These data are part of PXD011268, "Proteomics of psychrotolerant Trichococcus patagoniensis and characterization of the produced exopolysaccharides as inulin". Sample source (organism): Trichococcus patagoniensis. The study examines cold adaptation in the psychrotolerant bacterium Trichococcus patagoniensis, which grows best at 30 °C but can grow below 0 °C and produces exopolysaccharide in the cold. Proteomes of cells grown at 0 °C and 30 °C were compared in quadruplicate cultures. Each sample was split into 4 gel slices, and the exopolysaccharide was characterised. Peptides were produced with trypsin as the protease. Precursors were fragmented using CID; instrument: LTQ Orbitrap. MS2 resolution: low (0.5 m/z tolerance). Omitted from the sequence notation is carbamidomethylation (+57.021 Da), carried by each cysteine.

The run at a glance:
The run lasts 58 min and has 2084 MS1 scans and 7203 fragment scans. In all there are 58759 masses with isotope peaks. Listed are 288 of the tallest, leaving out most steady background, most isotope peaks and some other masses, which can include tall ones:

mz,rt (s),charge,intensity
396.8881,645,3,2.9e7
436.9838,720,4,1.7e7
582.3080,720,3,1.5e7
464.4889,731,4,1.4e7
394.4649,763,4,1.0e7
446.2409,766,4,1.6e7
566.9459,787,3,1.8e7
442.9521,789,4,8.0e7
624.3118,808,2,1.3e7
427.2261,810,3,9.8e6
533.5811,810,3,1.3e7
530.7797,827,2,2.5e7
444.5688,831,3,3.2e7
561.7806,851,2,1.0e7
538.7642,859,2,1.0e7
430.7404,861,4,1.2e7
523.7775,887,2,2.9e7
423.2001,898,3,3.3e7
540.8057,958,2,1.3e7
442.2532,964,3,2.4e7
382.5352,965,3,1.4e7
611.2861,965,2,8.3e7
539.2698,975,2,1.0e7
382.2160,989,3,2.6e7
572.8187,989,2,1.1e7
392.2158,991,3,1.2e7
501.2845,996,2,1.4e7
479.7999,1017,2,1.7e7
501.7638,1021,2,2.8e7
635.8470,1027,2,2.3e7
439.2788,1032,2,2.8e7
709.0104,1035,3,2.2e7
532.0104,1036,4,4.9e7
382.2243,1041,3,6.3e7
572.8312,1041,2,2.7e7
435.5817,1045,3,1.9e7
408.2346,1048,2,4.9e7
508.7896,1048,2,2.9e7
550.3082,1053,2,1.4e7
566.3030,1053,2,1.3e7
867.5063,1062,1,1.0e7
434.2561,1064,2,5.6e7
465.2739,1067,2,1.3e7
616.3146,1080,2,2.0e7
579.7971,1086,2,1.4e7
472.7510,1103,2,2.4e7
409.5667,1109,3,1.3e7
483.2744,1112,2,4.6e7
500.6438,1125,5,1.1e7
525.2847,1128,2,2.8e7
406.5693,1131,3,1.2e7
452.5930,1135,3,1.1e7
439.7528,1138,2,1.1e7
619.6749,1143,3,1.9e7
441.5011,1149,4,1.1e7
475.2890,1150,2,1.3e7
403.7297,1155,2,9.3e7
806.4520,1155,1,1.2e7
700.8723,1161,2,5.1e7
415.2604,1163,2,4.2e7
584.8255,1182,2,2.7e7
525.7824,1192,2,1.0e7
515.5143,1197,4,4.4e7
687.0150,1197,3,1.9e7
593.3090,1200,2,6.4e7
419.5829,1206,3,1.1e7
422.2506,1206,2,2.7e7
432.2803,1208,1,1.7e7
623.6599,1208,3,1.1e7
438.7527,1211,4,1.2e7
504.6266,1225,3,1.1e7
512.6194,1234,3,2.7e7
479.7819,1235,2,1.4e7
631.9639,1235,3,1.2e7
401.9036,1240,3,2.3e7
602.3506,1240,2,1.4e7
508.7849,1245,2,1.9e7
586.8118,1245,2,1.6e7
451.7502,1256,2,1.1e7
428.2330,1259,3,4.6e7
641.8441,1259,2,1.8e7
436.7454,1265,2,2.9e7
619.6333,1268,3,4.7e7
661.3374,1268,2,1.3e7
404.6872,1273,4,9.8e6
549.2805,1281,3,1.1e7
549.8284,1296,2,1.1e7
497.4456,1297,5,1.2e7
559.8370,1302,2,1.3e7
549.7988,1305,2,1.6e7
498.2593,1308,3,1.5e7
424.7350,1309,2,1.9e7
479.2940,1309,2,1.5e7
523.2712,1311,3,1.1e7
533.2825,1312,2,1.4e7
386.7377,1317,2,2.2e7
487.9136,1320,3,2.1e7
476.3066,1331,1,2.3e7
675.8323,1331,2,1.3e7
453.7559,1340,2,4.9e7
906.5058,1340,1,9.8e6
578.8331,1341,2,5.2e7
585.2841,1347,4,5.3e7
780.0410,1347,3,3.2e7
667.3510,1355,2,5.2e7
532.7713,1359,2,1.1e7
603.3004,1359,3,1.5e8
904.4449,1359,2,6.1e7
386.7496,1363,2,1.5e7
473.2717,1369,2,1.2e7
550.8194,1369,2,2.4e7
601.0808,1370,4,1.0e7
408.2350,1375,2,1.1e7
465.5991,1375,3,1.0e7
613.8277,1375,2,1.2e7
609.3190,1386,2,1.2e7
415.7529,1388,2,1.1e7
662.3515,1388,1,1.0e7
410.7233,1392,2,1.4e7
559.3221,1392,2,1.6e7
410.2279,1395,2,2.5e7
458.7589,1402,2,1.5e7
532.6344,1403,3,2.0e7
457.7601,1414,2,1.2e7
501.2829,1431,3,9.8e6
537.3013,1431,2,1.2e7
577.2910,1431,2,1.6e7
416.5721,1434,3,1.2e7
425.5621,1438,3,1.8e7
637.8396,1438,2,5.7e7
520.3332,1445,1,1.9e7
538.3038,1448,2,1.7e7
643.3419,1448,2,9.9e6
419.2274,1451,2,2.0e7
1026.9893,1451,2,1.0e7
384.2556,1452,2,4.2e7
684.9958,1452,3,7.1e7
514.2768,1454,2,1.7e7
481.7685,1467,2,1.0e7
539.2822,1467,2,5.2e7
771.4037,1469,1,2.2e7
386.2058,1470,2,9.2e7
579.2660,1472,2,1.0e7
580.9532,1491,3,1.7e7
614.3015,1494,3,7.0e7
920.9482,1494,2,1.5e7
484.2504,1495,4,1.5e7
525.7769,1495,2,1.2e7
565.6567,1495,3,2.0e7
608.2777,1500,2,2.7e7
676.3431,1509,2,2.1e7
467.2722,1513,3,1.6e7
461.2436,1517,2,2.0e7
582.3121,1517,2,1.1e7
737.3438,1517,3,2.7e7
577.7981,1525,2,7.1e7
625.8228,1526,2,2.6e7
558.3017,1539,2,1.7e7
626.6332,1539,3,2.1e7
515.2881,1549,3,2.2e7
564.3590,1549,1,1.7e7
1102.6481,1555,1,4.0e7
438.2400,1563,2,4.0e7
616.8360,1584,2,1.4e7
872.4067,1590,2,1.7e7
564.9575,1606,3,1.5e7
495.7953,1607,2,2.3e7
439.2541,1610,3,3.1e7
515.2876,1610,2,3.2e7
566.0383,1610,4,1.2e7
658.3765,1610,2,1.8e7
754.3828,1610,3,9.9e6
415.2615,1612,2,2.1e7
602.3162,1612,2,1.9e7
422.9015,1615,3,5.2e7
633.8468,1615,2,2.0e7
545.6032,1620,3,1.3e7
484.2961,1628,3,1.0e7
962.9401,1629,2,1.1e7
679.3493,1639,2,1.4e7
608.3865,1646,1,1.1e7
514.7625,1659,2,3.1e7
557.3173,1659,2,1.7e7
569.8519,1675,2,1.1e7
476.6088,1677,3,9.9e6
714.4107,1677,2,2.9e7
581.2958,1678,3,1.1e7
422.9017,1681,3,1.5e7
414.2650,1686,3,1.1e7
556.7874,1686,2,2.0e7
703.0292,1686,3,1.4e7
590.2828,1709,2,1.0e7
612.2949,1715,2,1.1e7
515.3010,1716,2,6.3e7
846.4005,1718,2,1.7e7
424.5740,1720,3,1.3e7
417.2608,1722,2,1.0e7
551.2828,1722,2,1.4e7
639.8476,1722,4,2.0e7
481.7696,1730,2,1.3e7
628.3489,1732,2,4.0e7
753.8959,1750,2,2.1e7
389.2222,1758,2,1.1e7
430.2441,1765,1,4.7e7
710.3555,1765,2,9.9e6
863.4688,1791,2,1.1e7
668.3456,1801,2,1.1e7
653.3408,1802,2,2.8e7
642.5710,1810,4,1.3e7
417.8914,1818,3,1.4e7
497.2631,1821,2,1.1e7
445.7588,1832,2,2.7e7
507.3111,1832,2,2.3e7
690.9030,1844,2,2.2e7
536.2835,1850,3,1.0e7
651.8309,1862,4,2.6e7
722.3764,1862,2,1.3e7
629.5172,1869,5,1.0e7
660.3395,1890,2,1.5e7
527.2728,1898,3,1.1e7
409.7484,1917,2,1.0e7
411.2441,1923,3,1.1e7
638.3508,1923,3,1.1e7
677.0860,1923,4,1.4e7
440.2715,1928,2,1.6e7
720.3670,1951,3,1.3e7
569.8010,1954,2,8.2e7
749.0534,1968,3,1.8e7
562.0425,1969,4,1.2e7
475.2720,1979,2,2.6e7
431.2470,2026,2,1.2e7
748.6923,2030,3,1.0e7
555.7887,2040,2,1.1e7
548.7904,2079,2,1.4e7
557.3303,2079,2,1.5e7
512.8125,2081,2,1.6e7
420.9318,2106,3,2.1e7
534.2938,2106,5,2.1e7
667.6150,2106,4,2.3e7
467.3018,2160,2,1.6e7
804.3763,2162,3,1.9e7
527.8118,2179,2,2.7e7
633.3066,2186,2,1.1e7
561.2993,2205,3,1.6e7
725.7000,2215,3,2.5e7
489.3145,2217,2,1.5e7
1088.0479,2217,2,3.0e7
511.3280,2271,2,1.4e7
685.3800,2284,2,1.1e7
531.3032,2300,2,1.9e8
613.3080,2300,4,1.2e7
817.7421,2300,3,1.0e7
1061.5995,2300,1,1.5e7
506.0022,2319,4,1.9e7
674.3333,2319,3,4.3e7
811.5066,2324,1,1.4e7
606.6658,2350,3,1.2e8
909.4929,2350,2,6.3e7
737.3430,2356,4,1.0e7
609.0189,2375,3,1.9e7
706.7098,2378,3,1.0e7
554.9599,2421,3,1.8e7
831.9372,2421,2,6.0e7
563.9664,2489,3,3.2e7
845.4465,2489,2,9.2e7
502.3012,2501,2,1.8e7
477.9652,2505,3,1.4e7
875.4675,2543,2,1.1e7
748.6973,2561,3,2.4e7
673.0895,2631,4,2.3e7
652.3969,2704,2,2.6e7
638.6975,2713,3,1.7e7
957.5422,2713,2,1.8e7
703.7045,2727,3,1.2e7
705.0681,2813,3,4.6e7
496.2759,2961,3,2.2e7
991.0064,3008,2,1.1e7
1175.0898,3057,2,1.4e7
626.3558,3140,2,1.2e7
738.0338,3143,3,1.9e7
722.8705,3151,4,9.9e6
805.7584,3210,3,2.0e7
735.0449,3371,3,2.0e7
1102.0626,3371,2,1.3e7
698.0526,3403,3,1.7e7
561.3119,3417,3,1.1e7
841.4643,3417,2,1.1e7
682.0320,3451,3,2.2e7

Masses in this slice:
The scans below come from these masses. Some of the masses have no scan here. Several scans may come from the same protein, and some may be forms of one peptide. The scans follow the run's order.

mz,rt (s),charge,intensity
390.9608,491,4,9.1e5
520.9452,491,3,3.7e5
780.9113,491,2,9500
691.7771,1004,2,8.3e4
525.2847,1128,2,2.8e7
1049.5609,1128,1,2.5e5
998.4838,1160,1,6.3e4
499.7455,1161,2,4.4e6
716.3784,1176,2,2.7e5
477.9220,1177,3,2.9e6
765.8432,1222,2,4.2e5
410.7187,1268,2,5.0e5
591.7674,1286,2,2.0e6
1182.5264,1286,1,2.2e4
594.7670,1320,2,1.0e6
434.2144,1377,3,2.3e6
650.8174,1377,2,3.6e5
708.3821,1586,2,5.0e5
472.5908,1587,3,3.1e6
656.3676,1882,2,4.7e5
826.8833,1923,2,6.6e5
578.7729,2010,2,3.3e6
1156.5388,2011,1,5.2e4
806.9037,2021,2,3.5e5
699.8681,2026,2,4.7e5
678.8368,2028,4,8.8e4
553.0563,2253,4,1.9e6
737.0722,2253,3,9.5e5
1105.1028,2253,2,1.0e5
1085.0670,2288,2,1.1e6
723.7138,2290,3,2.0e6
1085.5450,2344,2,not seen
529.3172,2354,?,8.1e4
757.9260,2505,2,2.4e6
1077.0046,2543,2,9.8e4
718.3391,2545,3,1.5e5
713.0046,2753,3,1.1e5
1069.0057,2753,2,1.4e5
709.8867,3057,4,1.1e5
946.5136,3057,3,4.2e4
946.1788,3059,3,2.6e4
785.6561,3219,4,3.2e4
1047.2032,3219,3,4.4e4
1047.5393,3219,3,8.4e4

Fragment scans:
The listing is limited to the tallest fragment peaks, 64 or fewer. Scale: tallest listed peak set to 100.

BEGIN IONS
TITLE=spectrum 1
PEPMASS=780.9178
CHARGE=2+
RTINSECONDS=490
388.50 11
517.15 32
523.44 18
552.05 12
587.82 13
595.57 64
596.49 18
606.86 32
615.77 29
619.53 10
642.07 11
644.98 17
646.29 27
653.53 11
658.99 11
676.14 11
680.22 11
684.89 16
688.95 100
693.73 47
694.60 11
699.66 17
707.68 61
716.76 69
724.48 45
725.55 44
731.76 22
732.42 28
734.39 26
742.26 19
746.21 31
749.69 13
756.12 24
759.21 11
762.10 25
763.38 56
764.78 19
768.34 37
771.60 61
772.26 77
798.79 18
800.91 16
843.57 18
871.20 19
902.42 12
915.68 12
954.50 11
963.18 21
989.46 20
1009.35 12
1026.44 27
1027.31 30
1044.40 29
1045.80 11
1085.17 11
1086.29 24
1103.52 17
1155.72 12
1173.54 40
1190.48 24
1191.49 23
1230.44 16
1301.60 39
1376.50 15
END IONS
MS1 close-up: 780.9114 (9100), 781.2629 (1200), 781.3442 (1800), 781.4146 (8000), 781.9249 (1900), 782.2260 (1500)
Fragment assignments:
y4	517.15
y5	646.29
y7	902.42
y8	989.46
y9	1103.52
y10	1190.48
y11 2+	653.53
y12	1376.50
y12 2+	688.95
y13 2+	724.48
b10	1044.40
b11	1173.54
b12	1301.60
b10-H2O	1026.44
prec-H2O 2+	772.26
First choice: LAADSNSKKEEQIK (prob. 99%)

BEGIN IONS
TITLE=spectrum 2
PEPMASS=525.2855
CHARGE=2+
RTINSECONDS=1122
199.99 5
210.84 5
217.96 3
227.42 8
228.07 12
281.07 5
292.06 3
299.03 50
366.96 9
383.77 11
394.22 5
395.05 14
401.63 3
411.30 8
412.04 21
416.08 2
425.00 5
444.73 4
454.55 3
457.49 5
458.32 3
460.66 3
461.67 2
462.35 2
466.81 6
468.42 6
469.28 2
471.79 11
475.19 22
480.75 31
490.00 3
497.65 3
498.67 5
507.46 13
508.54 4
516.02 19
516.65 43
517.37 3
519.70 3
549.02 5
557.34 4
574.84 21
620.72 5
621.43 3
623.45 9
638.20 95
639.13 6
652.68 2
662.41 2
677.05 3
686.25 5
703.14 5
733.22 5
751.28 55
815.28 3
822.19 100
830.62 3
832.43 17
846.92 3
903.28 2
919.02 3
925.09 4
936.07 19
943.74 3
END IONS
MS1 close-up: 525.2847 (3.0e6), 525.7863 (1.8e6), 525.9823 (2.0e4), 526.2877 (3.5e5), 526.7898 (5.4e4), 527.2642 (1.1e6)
Fragment assignments:
y2	217.96
y4	475.19
y5	638.20
y6	751.28
y7	822.19
y8	936.07
b2	228.07
b3	299.03
b4	412.04
b7	832.43
b8 2+	480.75
y6-H2O	733.22
b3-H2O	281.07
b4-H2O	394.22
b4-NH3	395.05
b6-NH3	686.25
b7-NH3	815.28
prec-H2O 2+	516.65
y5 isotope	639.13
First choice: INALYKEQA (prob. 99%)

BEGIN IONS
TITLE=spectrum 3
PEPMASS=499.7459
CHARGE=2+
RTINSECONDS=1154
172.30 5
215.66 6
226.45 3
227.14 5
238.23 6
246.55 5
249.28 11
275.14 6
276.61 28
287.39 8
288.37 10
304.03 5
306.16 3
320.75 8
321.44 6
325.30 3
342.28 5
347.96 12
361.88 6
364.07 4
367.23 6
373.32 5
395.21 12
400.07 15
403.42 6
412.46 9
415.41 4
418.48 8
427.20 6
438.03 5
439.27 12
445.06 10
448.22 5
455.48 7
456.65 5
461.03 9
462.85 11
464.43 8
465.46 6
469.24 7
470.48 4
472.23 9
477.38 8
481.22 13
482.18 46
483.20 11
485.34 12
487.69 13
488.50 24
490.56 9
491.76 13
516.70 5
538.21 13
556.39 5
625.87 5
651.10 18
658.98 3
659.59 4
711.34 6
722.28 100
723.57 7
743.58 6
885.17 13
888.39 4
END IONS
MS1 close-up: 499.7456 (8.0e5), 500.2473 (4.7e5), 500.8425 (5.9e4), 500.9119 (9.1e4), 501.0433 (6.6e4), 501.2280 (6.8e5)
Fragment assignments:
y4	538.21
y5	651.10
y6	722.28
y7	885.17
b3	347.96
b4	461.03
prec-H2O 2+	490.56
First choice: LYAIM[+15.9949]DEK (prob. 95%)

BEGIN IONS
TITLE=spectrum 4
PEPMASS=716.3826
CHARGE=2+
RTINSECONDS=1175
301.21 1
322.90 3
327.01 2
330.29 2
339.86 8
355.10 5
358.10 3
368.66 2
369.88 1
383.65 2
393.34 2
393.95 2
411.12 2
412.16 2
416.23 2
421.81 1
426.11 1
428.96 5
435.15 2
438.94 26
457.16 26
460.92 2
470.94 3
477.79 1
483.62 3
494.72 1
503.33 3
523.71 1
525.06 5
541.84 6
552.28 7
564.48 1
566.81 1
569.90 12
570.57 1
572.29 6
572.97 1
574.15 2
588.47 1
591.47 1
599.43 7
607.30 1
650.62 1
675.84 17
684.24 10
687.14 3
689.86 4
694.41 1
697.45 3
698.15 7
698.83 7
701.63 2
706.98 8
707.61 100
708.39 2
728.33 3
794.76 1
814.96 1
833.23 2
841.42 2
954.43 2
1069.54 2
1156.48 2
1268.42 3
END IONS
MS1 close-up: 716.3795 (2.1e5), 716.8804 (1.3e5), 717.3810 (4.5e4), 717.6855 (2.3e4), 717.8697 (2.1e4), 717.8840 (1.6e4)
Fragment assignments:
y5	599.43
y6	728.33
y8	954.43
y10	1156.48
y10-H2O 2+	569.90
b5-NH3	574.15
prec-H2O 2+	707.61
First choice: QM[+15.9949]SDLLEPQKVK (prob. 99%)

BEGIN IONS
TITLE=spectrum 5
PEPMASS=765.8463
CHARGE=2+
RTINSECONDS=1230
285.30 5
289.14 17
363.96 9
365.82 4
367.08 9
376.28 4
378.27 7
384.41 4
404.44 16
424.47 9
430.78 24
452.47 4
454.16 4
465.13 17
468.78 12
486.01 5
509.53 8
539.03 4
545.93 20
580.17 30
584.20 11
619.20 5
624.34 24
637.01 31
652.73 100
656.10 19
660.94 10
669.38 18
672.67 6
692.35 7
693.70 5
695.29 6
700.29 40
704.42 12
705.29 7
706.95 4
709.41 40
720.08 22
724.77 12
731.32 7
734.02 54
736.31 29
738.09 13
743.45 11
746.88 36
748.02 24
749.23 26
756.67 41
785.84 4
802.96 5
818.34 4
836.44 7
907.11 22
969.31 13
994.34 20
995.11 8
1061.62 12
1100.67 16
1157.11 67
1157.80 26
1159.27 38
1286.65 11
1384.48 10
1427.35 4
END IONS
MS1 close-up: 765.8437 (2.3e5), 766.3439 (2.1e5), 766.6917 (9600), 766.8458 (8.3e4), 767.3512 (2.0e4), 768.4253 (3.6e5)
Fragment assignments:
y7	695.29
y9 2+	486.01
y11	1157.11
y12 2+	652.73
y13 2+	709.41
b4	430.78
b6	706.95
b8	907.11
b13	1384.48
y13-H2O 2+	700.29
prec-H2O 2+	756.67
First choice: ILM[+15.9949]GEM[+15.9949]EADGGTFK (prob. 99%)

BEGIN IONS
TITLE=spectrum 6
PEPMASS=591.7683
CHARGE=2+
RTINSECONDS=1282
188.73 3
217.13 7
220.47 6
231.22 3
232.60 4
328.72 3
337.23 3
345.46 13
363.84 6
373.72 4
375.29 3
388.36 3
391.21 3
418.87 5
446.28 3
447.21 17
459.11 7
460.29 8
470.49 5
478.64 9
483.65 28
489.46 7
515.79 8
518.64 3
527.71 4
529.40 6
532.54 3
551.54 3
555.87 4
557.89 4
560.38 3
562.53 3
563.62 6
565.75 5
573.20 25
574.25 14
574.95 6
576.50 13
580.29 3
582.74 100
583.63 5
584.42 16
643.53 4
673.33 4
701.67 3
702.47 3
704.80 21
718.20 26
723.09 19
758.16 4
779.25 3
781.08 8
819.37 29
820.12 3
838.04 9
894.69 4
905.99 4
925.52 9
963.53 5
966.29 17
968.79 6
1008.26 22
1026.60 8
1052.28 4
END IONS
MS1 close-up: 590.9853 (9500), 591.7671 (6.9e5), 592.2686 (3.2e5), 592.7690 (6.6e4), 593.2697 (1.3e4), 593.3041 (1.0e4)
Fragment assignments:
y4	460.29
y6	718.20
y7	819.37
y8	966.29
y8 2+	483.65
b2	217.13
b6	723.09
b7	838.04
b9	1008.26
b4-H2O	447.21
prec-H2O 2+	582.74
First choice: TDFTEEDGIR (prob. 99%)

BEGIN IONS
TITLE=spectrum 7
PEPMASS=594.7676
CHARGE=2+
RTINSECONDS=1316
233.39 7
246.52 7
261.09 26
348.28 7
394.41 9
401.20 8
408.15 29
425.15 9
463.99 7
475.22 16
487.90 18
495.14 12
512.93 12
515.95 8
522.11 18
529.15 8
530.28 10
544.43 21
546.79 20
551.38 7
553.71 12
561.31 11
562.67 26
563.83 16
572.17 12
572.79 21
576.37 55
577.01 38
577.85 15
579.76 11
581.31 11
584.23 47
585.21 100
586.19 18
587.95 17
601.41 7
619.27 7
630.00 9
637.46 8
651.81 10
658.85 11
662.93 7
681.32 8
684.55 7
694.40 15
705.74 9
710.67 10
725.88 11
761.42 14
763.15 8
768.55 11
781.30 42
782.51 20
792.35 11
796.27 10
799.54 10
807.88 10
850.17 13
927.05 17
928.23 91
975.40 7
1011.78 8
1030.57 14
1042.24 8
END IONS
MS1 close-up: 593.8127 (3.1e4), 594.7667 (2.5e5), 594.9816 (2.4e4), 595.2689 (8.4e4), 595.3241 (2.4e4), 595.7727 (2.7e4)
Fragment assignments:
y6	694.40
y7	781.30
y8	928.23
b2	261.09
b3	408.15
b4	495.14
b6	681.32
b7	796.27
b9	1042.24
y5-H2O	619.27
First choice: M[+15.9949]LFSGEDVM[+15.9949]K (prob. 99%)

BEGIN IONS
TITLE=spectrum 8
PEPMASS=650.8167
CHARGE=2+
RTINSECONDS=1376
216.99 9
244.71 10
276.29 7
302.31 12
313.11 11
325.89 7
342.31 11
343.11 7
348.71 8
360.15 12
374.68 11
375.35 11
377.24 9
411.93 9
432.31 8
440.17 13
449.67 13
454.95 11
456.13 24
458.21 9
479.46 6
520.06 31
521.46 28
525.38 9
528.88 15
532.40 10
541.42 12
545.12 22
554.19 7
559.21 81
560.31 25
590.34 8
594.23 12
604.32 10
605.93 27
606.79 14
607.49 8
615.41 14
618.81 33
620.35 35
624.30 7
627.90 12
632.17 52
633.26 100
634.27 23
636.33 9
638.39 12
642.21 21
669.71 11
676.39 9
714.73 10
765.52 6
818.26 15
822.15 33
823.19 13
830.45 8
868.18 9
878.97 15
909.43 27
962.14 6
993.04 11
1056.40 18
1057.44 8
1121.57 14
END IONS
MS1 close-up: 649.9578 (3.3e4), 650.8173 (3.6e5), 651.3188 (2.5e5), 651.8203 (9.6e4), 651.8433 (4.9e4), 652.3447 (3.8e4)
Fragment assignments:
y4	521.46
y5	636.33
y6	765.52
y7	822.15
y8	909.43
y9	1056.40
y9 2+	528.88
a2	216.99
y7 isotope	823.19
y9 isotope	1057.44
First choice: MLFSGEDVM[+15.9949]KK (prob. 98%)

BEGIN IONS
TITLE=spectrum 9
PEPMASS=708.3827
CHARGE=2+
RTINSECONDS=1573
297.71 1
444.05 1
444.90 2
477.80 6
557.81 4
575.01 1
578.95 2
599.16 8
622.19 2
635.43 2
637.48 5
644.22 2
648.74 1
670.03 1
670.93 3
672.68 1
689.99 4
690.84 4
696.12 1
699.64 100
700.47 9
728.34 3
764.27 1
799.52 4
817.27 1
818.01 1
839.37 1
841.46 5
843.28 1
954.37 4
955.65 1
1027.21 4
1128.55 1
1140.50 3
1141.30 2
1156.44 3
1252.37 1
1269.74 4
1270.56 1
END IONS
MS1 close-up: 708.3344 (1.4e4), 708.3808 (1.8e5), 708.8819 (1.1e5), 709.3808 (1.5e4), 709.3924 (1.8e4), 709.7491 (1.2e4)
Relative to scan 4, this peptide measures about 16.00 Da lighter. The peaks in common include that scan's y5, y6, y8 and y10.
Fragment assignments:
y5	599.16
y6	728.34
y7	841.46
y8	954.37
y8 2+	477.80
y10	1156.44
y10 2+	578.95
y11 2+	644.22
b7	817.27
b4-NH3	444.90
prec-H2O 2+	699.64
First choice: QMSDLLEPQKVK (prob. 99%)

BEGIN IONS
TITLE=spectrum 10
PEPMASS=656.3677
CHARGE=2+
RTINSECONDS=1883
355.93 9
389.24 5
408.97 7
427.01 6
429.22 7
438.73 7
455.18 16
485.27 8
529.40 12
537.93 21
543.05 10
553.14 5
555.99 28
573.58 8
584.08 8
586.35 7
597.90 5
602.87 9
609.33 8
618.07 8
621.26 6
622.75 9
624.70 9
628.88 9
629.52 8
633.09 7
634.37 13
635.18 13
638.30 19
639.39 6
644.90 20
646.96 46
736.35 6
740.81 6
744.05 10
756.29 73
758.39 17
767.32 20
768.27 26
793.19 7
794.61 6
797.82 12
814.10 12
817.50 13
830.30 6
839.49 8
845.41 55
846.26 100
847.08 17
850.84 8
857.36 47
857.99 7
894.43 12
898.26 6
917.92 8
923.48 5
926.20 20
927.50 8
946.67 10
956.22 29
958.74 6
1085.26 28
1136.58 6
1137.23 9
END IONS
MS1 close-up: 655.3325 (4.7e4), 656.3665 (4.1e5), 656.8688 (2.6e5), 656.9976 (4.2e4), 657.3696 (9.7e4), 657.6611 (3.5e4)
Fragment assignments:
y3	389.24
y7	756.29
y8	857.36
y8 2+	429.22
b4	455.18
b7	767.32
b9	923.48
y8-H2O	839.49
prec-H2O 2+	646.96
First choice: IIEVTPNGVVDR (prob. 99%)

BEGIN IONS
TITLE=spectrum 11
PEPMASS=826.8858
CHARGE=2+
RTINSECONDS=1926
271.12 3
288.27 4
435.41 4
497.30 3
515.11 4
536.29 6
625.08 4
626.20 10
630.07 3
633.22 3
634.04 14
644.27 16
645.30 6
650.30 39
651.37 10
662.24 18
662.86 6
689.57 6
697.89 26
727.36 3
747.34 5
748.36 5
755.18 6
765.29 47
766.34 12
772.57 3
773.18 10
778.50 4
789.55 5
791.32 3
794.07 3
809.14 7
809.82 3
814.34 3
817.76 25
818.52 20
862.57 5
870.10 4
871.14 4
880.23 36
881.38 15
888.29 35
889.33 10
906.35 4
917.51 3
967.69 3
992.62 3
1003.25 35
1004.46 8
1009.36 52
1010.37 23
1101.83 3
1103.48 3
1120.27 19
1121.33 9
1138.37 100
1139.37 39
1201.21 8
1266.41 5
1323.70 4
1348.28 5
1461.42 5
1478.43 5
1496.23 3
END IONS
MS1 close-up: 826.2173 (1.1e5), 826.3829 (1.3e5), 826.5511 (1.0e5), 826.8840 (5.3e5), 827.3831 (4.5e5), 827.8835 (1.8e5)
Fragment assignments:
y4	536.29
y5	650.30
y6	765.29
y7	880.23
y8	1009.36
y9	1138.37
y10	1266.41
y10 2+	634.04
y11 2+	662.24
y12 2+	697.89
b5	515.11
b6	644.27
b7	773.18
b8	888.29
b9	1003.25
b13	1478.43
y2-NH3	271.12
y5-NH3	633.22
y6-H2O	747.34
y6-NH3	748.36
b5-H2O	497.30
b6-H2O	626.20
b7-H2O	755.18
prec-H2O 2+	817.76
b6 isotope	645.30
y5 isotope	651.37
y6 isotope	766.34
y7 isotope	881.38
b8 isotope	889.33
y8 isotope	1010.37
y9 isotope	1139.37
First choice: [-17.0265]-QFAGKEEDDNTFLR (prob. 99%)

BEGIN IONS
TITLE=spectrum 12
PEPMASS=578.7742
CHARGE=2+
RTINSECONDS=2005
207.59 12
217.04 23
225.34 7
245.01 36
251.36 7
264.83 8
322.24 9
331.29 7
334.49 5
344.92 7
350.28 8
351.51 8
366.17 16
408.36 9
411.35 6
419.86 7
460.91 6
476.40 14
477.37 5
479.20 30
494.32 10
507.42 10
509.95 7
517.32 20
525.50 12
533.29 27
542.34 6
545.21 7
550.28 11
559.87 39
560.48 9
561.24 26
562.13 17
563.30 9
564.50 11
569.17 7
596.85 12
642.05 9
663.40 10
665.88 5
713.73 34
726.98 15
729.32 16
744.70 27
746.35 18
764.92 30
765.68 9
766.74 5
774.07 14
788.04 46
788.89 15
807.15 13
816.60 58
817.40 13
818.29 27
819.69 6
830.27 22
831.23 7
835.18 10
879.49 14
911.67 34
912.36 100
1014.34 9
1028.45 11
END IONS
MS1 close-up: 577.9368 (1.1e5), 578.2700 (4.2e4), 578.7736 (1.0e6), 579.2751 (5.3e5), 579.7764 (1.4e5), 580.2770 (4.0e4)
Fragment assignments:
y8	912.36
b2	245.01
b4	479.20
b8	879.49
a2	217.04
First choice: MLFSGEDVMK (prob. 90%)

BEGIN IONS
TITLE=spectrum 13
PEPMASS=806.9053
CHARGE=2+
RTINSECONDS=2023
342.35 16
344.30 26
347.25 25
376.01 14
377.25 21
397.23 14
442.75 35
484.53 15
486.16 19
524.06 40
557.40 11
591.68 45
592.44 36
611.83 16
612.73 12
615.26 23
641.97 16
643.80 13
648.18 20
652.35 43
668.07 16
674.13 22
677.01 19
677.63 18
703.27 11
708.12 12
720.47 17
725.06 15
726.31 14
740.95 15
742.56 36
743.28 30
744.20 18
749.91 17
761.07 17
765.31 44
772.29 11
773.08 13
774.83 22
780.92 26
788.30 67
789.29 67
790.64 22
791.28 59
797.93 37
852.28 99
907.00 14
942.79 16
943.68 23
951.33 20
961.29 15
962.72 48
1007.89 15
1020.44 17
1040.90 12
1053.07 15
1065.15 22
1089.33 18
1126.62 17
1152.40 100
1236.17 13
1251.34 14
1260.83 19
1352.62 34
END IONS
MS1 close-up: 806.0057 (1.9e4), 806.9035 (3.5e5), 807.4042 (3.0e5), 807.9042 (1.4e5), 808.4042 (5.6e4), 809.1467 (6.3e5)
Fragment assignments:
y3	377.25
y4	524.06
y5	652.35
y6	765.31
y7	852.28
y8	951.33
y10	1152.40
y11	1251.34
y12	1352.62
y12 2+	677.01
b7	761.07
b9	961.29
b10	1089.33
b7-H2O	743.28
prec-H2O 2+	797.93
First choice: M[+15.9949]ITVSNVSLQFSDR (prob. 99%)

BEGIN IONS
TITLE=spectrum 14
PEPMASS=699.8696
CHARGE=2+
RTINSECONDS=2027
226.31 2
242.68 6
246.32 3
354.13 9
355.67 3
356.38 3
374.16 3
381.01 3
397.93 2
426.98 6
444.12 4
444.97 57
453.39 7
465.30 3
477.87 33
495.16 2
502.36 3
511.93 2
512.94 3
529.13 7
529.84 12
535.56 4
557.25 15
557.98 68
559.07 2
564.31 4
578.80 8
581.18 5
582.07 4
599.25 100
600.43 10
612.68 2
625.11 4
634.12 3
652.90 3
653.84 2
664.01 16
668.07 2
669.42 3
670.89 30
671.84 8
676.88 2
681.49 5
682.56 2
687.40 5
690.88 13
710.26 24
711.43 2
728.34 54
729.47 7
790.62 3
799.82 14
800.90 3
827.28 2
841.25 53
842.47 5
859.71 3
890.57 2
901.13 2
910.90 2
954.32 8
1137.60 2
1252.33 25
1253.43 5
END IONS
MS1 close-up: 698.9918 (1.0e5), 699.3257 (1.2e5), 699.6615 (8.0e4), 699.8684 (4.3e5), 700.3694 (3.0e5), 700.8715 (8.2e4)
Against scan 9, the neutral mass is about 17.03 Da lighter. Recurring here: scan 9's y5, y6, y7, y8, y8 2+ and y10 2+.
Fragment assignments:
y3	374.16
y5	599.25
y6	728.34
y7	841.25
y8	954.32
y8 2+	477.87
y10 2+	578.80
b4	444.97
b5	557.98
b6	670.89
b11	1252.33
y5-H2O	581.18
y6-H2O	710.26
b4-H2O	426.98
a5	529.84
prec-H2O 2+	690.88
b5 isotope	559.07
y5 isotope	600.43
b6 isotope	671.84
y6-H2O isotope	711.43
y6 isotope	729.47
b11 isotope	1253.43
First choice: [-17.0265]-QMSDLLEPQKVK (prob. 99%)

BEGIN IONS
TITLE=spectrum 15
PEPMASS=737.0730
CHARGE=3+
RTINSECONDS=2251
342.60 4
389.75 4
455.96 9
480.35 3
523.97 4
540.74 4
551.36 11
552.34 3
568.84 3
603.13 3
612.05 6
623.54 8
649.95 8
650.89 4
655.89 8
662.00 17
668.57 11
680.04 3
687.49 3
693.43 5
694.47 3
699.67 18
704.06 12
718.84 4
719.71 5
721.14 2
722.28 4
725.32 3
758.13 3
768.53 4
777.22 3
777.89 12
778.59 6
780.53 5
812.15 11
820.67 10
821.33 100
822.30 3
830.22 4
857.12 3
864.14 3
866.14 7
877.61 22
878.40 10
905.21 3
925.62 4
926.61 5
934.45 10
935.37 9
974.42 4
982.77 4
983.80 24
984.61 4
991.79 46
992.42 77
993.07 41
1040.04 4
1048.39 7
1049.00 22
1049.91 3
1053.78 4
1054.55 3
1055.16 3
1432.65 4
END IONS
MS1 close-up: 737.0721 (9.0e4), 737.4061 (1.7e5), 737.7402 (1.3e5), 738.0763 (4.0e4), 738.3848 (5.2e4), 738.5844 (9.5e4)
Fragment assignments:
y12 2+	668.57
y13 2+	704.06
y14 2+	777.22
y16 2+	877.61
y17 2+	934.45
y17 3+	623.54
y18 2+	992.42
y19 2+	1049.00
b4	455.96
b10 2+	551.36
b18 2+	974.42
y15-NH3 2+ or y15-H2O 2+	812.15
y15 2+ or b15-H2O 2+	820.67
First choice: ILDNISFALNKSDKVAFASR (prob. 99%)

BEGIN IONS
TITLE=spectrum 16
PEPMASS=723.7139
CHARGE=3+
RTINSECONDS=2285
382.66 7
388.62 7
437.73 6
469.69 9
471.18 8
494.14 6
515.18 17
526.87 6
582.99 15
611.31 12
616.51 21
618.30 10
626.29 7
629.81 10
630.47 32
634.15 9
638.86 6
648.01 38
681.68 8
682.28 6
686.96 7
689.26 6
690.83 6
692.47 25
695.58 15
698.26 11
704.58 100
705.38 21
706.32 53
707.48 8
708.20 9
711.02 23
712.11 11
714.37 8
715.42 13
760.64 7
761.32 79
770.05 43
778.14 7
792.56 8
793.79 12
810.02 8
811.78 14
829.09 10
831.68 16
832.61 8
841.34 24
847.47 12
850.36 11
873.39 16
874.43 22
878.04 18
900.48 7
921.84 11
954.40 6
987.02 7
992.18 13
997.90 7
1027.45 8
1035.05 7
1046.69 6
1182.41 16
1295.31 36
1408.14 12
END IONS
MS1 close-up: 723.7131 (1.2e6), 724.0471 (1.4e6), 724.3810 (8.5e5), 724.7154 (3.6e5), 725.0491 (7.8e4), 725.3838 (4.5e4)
Fragment assignments:
y4	515.18
y6	761.32
y7	874.43
y7 2+	437.73
y8 2+	494.14
y12 2+	681.68
y14 2+	793.79
y15 2+	850.36
b12	1182.41
b13	1295.31
b13 2+	648.01
b14 2+	704.58
b15 2+	770.05
b19 2+	997.90
y15-H2O 2+	841.34
y11 2+ or y5	630.47
First choice: ILSGVIQPTTGDIIMDPNER (prob. 90%)

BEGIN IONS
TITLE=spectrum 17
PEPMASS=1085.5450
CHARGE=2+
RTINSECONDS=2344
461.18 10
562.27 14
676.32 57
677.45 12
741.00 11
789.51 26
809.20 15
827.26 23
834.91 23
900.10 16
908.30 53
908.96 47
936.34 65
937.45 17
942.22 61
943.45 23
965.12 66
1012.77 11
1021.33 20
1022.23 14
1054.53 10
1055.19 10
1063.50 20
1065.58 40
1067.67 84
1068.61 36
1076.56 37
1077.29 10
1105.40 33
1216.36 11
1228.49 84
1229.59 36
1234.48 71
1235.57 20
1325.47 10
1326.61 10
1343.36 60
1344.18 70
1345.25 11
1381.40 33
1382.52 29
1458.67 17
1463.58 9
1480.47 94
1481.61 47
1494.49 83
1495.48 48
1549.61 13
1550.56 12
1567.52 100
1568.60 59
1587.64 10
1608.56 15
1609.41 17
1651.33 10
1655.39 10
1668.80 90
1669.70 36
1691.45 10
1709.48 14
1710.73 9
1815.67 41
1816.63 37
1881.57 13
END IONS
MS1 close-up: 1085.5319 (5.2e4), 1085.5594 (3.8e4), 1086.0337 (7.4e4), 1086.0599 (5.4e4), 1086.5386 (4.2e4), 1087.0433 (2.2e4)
Fragment assignments:
y4	461.18
y5	562.27
y6	676.32
y7	789.51
y8	936.34
y9	1065.58
y10	1228.49
y11	1343.36
y12	1480.47
y12 2+	741.00
y13	1567.52
y14	1668.80
y14 2+	834.91
y15	1815.67
y15 2+	908.30
y16 2+	965.12
y17 2+	1021.33
b8	827.26
b9	942.22
b10	1105.40
b11	1234.48
b12	1381.40
b13	1494.49
b14	1608.56
b15	1709.48
b17	1881.57
y11-H2O	1325.47
y12-NH3	1463.58
y13-H2O	1549.61
b8-H2O	809.20
b11-H2O	1216.36
prec-H2O 2+	1076.56
y6 isotope	677.45
y8 isotope	937.45
y10 isotope	1229.59
b11 isotope	1235.57
y11-H2O isotope	1326.61
b12 isotope	1382.52
y12 isotope	1481.61
b13 isotope	1495.48
y13-H2O isotope	1550.56
y13 isotope	1568.60
b14 isotope	1609.41
y14 isotope	1669.70
y15 isotope	1816.63
First choice: GALLFTSHDYEFINTTANR (prob. 90%)

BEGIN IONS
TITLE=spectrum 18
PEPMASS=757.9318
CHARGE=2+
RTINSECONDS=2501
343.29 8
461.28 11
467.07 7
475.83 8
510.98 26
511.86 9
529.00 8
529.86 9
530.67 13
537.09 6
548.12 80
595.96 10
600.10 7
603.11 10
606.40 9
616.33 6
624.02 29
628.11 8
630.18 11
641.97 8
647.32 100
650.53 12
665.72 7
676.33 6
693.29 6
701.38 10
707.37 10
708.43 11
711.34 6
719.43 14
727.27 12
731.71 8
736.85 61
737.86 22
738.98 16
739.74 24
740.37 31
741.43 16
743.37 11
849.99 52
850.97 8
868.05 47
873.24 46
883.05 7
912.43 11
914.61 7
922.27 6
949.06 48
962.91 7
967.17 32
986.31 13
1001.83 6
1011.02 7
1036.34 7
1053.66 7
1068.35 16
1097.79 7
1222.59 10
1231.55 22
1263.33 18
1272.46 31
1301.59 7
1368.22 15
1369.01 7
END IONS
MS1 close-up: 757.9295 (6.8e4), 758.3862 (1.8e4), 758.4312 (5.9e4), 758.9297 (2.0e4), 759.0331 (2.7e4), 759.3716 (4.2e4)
Fragment assignments:
y5	548.12
y6	647.32
y8	873.24
y9	986.31
y12	1272.46
y13 2+	693.29
b5	529.00
b6	641.97
b8	868.05
b9	967.17
y6-NH3	630.18
b5-H2O	510.98
b6-H2O	624.02
b10-H2O	1036.34
b12-H2O	1263.33
First choice: EIGNDLLIVSNLSK (prob. 99%)

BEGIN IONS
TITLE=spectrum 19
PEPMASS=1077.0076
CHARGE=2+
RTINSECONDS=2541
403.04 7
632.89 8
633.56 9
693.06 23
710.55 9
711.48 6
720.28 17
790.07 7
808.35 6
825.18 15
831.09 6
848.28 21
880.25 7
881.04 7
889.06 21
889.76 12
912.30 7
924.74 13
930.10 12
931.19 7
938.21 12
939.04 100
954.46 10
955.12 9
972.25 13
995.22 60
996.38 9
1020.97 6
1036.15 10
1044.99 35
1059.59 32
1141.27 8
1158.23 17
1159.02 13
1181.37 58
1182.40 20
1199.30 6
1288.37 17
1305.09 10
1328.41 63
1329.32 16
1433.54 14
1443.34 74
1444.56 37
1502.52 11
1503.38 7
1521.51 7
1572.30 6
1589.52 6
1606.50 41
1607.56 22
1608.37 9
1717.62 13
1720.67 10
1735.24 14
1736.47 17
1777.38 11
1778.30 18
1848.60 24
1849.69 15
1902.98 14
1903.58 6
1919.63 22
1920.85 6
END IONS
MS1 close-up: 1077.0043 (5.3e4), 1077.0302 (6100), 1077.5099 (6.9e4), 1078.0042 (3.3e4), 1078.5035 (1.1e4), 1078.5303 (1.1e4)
Fragment assignments:
y7	720.28
y8	848.28
y9	995.22
y10	1181.37
y11	1328.41
y12	1443.34
y13	1606.50
y14	1720.67
y15 2+	889.06
y16 2+	939.04
b7	825.18
b8	972.25
b9	1158.23
b11	1433.54
b15	1848.60
b16	1919.63
y8-NH3	831.09
y15-H2O 2+	880.25
b6-NH3	693.06
b8-NH3	955.12
b9-NH3	1141.27
b10-NH3	1288.37
b12-H2O	1502.52
b14-H2O	1717.62
y9 isotope	996.38
y10 isotope	1182.40
y11 isotope	1329.32
b15 isotope	1849.69
First choice: LYVGNYDFWM[+15.9949]QSSQLASK (prob. 99%)

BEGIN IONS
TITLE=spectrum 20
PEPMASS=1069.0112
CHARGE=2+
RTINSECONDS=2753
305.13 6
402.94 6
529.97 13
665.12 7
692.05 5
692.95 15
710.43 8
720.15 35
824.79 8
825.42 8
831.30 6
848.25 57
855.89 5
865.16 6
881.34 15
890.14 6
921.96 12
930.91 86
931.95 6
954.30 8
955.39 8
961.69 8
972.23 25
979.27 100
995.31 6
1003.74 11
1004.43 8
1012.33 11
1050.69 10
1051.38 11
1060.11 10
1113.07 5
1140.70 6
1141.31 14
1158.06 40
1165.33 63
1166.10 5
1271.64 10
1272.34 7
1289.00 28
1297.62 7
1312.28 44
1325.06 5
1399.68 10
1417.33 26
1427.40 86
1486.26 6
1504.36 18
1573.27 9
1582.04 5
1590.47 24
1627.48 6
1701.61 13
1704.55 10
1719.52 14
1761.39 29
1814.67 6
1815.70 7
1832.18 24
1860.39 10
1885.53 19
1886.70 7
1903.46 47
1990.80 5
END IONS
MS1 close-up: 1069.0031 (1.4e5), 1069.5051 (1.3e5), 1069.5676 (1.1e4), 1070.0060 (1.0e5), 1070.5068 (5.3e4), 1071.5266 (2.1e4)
Relative to scan 19, the neutral mass is about 15.99 Da lighter. Shared peaks include that scan's b8, y7 and y8. Shifted by that mass: that scan's b11 to 1417.33, b16 to 1903.46, y9 to 979.27, y10 to 1165.33, y11 to 1312.28.
Fragment assignments:
y3	305.13
y7	720.15
y8	848.25
y9	979.27
y10	1165.33
y11	1312.28
y12	1427.40
y13	1590.47
y14	1704.55
y15	1761.39
y15 2+	881.34
y16 2+	930.91
y17 2+	1012.33
b8	972.23
b11	1417.33
b12	1504.36
b14	1719.52
b16	1903.46
b17	1990.80
y8-NH3	831.30
b5-NH3	529.97
b6-H2O	692.05
b6-NH3	692.95
b8-H2O	954.30
b9-NH3	1141.31
b10-NH3	1272.34
b12-H2O	1486.26
b14-H2O	1701.61
b15-H2O	1814.67
b16-H2O	1885.53
First choice: LYVGNYDFWMQSSQLASK (prob. 99%)

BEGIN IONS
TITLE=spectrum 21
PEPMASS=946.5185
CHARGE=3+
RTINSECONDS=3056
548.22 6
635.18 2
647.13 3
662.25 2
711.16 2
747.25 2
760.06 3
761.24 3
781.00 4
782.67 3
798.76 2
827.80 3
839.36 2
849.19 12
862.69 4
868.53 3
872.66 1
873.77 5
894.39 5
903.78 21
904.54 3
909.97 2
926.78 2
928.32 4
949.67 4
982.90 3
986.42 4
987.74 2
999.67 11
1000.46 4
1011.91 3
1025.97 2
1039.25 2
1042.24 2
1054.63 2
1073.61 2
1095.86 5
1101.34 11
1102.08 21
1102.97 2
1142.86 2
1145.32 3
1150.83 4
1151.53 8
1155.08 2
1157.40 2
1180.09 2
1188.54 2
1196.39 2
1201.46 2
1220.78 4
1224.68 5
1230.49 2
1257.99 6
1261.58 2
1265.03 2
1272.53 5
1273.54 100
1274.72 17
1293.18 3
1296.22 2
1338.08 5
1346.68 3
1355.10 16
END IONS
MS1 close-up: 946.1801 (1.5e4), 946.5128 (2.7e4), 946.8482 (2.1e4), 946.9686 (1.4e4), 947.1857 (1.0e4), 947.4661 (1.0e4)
Fragment assignments:
y5	548.22
y6	647.13
y9	986.42
y12	1272.53
y18 2+	999.67
y20 2+	1102.08
y21 2+	1151.53
y22 2+	1224.68
y23 2+	1273.54
y23 3+	849.19
y24 2+	1355.10
y24 3+	903.78
First choice: KYPFVGFTPEREIGNDLLIVSNLSK at M+1 (prob. 25%); or KYPFVGFTPEREIGN[+0.9840]DLLIVSNLSK (prob. 20%)
The 1 Da shift has two readings: isotope or deamidation.

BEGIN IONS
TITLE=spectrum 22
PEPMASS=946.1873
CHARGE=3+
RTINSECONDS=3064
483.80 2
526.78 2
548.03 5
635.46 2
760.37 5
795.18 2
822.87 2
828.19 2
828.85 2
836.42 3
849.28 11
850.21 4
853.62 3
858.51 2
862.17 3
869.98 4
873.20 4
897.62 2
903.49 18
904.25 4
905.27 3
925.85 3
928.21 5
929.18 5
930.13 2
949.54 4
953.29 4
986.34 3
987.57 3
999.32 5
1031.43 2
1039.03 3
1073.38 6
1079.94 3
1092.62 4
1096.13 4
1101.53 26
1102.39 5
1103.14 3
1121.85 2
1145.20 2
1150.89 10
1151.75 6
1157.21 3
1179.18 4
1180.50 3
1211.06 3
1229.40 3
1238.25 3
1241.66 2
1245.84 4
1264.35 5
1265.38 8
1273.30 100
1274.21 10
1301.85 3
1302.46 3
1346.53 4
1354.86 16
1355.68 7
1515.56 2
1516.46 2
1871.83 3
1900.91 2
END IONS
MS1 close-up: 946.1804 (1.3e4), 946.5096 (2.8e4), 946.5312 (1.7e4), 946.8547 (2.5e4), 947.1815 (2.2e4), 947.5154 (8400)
Against scan 18, the neutral mass is about 1321.69 Da heavier. Shared peaks include scan 18's y5, y8 and y9.
Fragment assignments:
y5	548.03
y7	760.37
y8	873.20
y9	986.34
y10	1101.53
y18 2+	999.32
y21 2+	1150.89
y23 2+	1273.30
y23 3+	849.28
y24 2+	1354.86
y24 3+	903.49
b16 2+	925.85
b18 2+	1039.03
b20 2+	1145.20
y10 isotope	1102.39
First choice: KYPFVGFTPEREIGNDLLIVSNLSK (prob. 99%)

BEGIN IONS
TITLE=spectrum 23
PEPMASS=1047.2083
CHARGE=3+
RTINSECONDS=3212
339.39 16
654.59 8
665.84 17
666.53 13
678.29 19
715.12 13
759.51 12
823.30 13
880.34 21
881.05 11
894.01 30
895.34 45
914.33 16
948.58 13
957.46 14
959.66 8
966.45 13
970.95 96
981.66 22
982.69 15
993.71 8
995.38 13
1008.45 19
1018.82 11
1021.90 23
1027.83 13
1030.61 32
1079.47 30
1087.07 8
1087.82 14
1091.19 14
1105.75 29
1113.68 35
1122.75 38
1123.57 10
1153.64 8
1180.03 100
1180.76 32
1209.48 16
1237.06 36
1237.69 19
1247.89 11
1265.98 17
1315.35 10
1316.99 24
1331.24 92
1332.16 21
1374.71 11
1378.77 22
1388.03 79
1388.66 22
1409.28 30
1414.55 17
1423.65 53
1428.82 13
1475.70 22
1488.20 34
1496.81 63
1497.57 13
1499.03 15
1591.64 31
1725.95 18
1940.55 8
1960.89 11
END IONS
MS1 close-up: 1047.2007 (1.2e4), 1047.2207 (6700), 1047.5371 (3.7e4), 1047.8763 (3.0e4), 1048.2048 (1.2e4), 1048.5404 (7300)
Fragment assignments:
y6	666.53
y8	895.34
y9	1008.45
y10	1079.47
b14 2+	759.51
b16 2+	880.34
b21 2+	1122.75
b22 2+	1180.03
b23 2+	1237.69
b26 2+	1388.03
b27 2+	1423.65
b8-NH3	823.30
b19-H2O 2+	1021.90
b27-H2O 2+	1414.55
b28-H2O 2+	1488.20
a13	1374.71
b24 2+ or y23 2+	1265.98
First choice: ANVLVLDDPTNHLDLESITALNDGMIAFK (prob. 90%)

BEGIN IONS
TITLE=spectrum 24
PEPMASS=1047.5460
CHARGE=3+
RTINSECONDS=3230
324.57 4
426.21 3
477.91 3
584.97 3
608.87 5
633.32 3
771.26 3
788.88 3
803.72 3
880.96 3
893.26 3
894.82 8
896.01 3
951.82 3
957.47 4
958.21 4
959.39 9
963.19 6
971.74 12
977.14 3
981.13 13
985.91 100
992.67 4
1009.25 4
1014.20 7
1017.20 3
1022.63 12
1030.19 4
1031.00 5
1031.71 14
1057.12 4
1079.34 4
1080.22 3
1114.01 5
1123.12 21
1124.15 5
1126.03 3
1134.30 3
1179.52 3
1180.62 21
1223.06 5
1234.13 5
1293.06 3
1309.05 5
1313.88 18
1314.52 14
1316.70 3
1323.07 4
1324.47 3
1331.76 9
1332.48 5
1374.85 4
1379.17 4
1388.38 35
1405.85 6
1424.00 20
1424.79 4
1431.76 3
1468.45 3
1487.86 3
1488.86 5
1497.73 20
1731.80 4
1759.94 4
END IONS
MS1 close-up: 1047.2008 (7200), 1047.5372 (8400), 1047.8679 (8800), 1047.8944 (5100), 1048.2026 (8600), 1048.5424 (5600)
Fragment assignments: none made
First choice: unidentified

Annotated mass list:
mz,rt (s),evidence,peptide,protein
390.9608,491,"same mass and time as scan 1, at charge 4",LAADSNSKKEEQIK,ATPase subunit of ABC transporter with duplicated ATPase domains (A0A2T5IBQ4)
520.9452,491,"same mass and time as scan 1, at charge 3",LAADSNSKKEEQIK,ATPase subunit of ABC transporter with duplicated ATPase domains (A0A2T5IBQ4)
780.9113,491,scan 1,LAADSNSKKEEQIK,ATPase subunit of ABC transporter with duplicated ATPase domains (A0A2T5IBQ4)
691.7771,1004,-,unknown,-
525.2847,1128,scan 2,INALYKEQA,ATPase subunit of ABC transporter with duplicated ATPase domains (A0A2T5IBQ4)
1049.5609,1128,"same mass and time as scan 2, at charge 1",INALYKEQA,ATPase subunit of ABC transporter with duplicated ATPase domains (A0A2T5IBQ4)
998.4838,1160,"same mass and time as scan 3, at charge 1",LYAIM[+15.9949]DEK,ATPase subunit of ABC transporter with duplicated ATPase domains (A0A2T5IBQ4)
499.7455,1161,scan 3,LYAIM[+15.9949]DEK,ATPase subunit of ABC transporter with duplicated ATPase domains (A0A2T5IBQ4)
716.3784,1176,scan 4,QM[+15.9949]SDLLEPQKVK,ATPase subunit of ABC transporter with duplicated ATPase domains (A0A2T5IBQ4)
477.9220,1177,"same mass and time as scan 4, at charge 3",QM[+15.9949]SDLLEPQKVK,ATPase subunit of ABC transporter with duplicated ATPase domains (A0A2T5IBQ4)
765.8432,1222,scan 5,ILM[+15.9949]GEM[+15.9949]EADGGTFK,ATPase subunit of ABC transporter with duplicated ATPase domains (A0A2T5IBQ4)
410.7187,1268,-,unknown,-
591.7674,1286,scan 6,TDFTEEDGIR,ATPase subunit of ABC transporter with duplicated ATPase domains (A0A2T5IBQ4)
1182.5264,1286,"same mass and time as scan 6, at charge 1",TDFTEEDGIR,ATPase subunit of ABC transporter with duplicated ATPase domains (A0A2T5IBQ4)
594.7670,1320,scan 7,M[+15.9949]LFSGEDVM[+15.9949]K,ATPase subunit of ABC transporter with duplicated ATPase domains (A0A2T5IBQ4)
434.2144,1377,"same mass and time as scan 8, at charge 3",MLFSGEDVM[+15.9949]KK,ATPase subunit of ABC transporter with duplicated ATPase domains (A0A2T5IBQ4)
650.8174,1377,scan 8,MLFSGEDVM[+15.9949]KK,ATPase subunit of ABC transporter with duplicated ATPase domains (A0A2T5IBQ4)
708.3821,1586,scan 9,QMSDLLEPQKVK,ATPase subunit of ABC transporter with duplicated ATPase domains (A0A2T5IBQ4)
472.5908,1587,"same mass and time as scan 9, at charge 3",QMSDLLEPQKVK,ATPase subunit of ABC transporter with duplicated ATPase domains (A0A2T5IBQ4)
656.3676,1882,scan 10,IIEVTPNGVVDR,ATPase subunit of ABC transporter with duplicated ATPase domains (A0A2T5IBQ4)
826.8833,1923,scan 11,[-17.0265]-QFAGKEEDDNTFLR,ATPase subunit of ABC transporter with duplicated ATPase domains (A0A2T5IBQ4)
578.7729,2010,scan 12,MLFSGEDVMK,ATPase subunit of ABC transporter with duplicated ATPase domains (A0A2T5IBQ4)
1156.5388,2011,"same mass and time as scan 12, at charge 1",MLFSGEDVMK,ATPase subunit of ABC transporter with duplicated ATPase domains (A0A2T5IBQ4)
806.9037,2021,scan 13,M[+15.9949]ITVSNVSLQFSDR,ATPase subunit of ABC transporter with duplicated ATPase domains (A0A2T5IBQ4)
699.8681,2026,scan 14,[-17.0265]-QMSDLLEPQKVK,ATPase subunit of ABC transporter with duplicated ATPase domains (A0A2T5IBQ4)
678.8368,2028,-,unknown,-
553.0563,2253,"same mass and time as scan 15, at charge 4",ILDNISFALNKSDKVAFASR,ATPase subunit of ABC transporter with duplicated ATPase domains (A0A2T5IBQ4)
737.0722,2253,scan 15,ILDNISFALNKSDKVAFASR,ATPase subunit of ABC transporter with duplicated ATPase domains (A0A2T5IBQ4)
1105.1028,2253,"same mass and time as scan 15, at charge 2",ILDNISFALNKSDKVAFASR,ATPase subunit of ABC transporter with duplicated ATPase domains (A0A2T5IBQ4)
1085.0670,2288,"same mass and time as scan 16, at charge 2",ILSGVIQPTTGDIIMDPNER,ATPase subunit of ABC transporter with duplicated ATPase domains (A0A2T5IBQ4)
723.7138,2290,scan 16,ILSGVIQPTTGDIIMDPNER,ATPase subunit of ABC transporter with duplicated ATPase domains (A0A2T5IBQ4)
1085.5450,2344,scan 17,GALLFTSHDYEFINTTANR,ATPase subunit of ABC transporter with duplicated ATPase domains (A0A2T5IBQ4)
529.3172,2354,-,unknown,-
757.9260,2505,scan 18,EIGNDLLIVSNLSK,ATPase subunit of ABC transporter with duplicated ATPase domains (A0A2T5IBQ4)
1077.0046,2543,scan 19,LYVGNYDFWM[+15.9949]QSSQLASK,ATPase subunit of ABC transporter with duplicated ATPase domains (A0A2T5IBQ4)
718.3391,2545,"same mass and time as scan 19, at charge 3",LYVGNYDFWM[+15.9949]QSSQLASK,ATPase subunit of ABC transporter with duplicated ATPase domains (A0A2T5IBQ4)
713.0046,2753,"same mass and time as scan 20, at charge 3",LYVGNYDFWMQSSQLASK,ATPase subunit of ABC transporter with duplicated ATPase domains (A0A2T5IBQ4)
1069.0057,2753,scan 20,LYVGNYDFWMQSSQLASK,ATPase subunit of ABC transporter with duplicated ATPase domains (A0A2T5IBQ4)
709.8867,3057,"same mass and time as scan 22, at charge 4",KYPFVGFTPEREIGNDLLIVSNLSK,ATPase subunit of ABC transporter with duplicated ATPase domains (A0A2T5IBQ4)
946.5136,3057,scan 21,KYPFVGFTPEREIGNDLLIVSNLSK at M+1 (only a guess),"ATPase subunit of ABC transporter with duplicated ATPase domains (A0A2T5IBQ4), if the peptide is right"
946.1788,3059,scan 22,KYPFVGFTPEREIGNDLLIVSNLSK,ATPase subunit of ABC transporter with duplicated ATPase domains (A0A2T5IBQ4)
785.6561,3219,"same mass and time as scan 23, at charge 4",ANVLVLDDPTNHLDLESITALNDGMIAFK,ATPase subunit of ABC transporter with duplicated ATPase domains (A0A2T5IBQ4)
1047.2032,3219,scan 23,ANVLVLDDPTNHLDLESITALNDGMIAFK,ATPase subunit of ABC transporter with duplicated ATPase domains (A0A2T5IBQ4)
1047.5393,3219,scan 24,unknown,-

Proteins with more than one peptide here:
- Scans 1, 2, 3, 4, 5, 6, 7, 8, 9, 10, 11, 12, 13, 14, 15, 16, 17, 18, 19, 20, 22 and 23: 18 peptides of ATPase subunit of ABC transporter with duplicated ATPase domains (C8U37_1239, A0A2T5IBQ4). These scans cover residues 1-14, 46-65, 92-99, 106-115, 152-163, 232-263, 303-327, 334-353, 364-377, 408-421, 427-437, 459-518 and 536-544 of its 544 residues. Scan 21 may belong here too.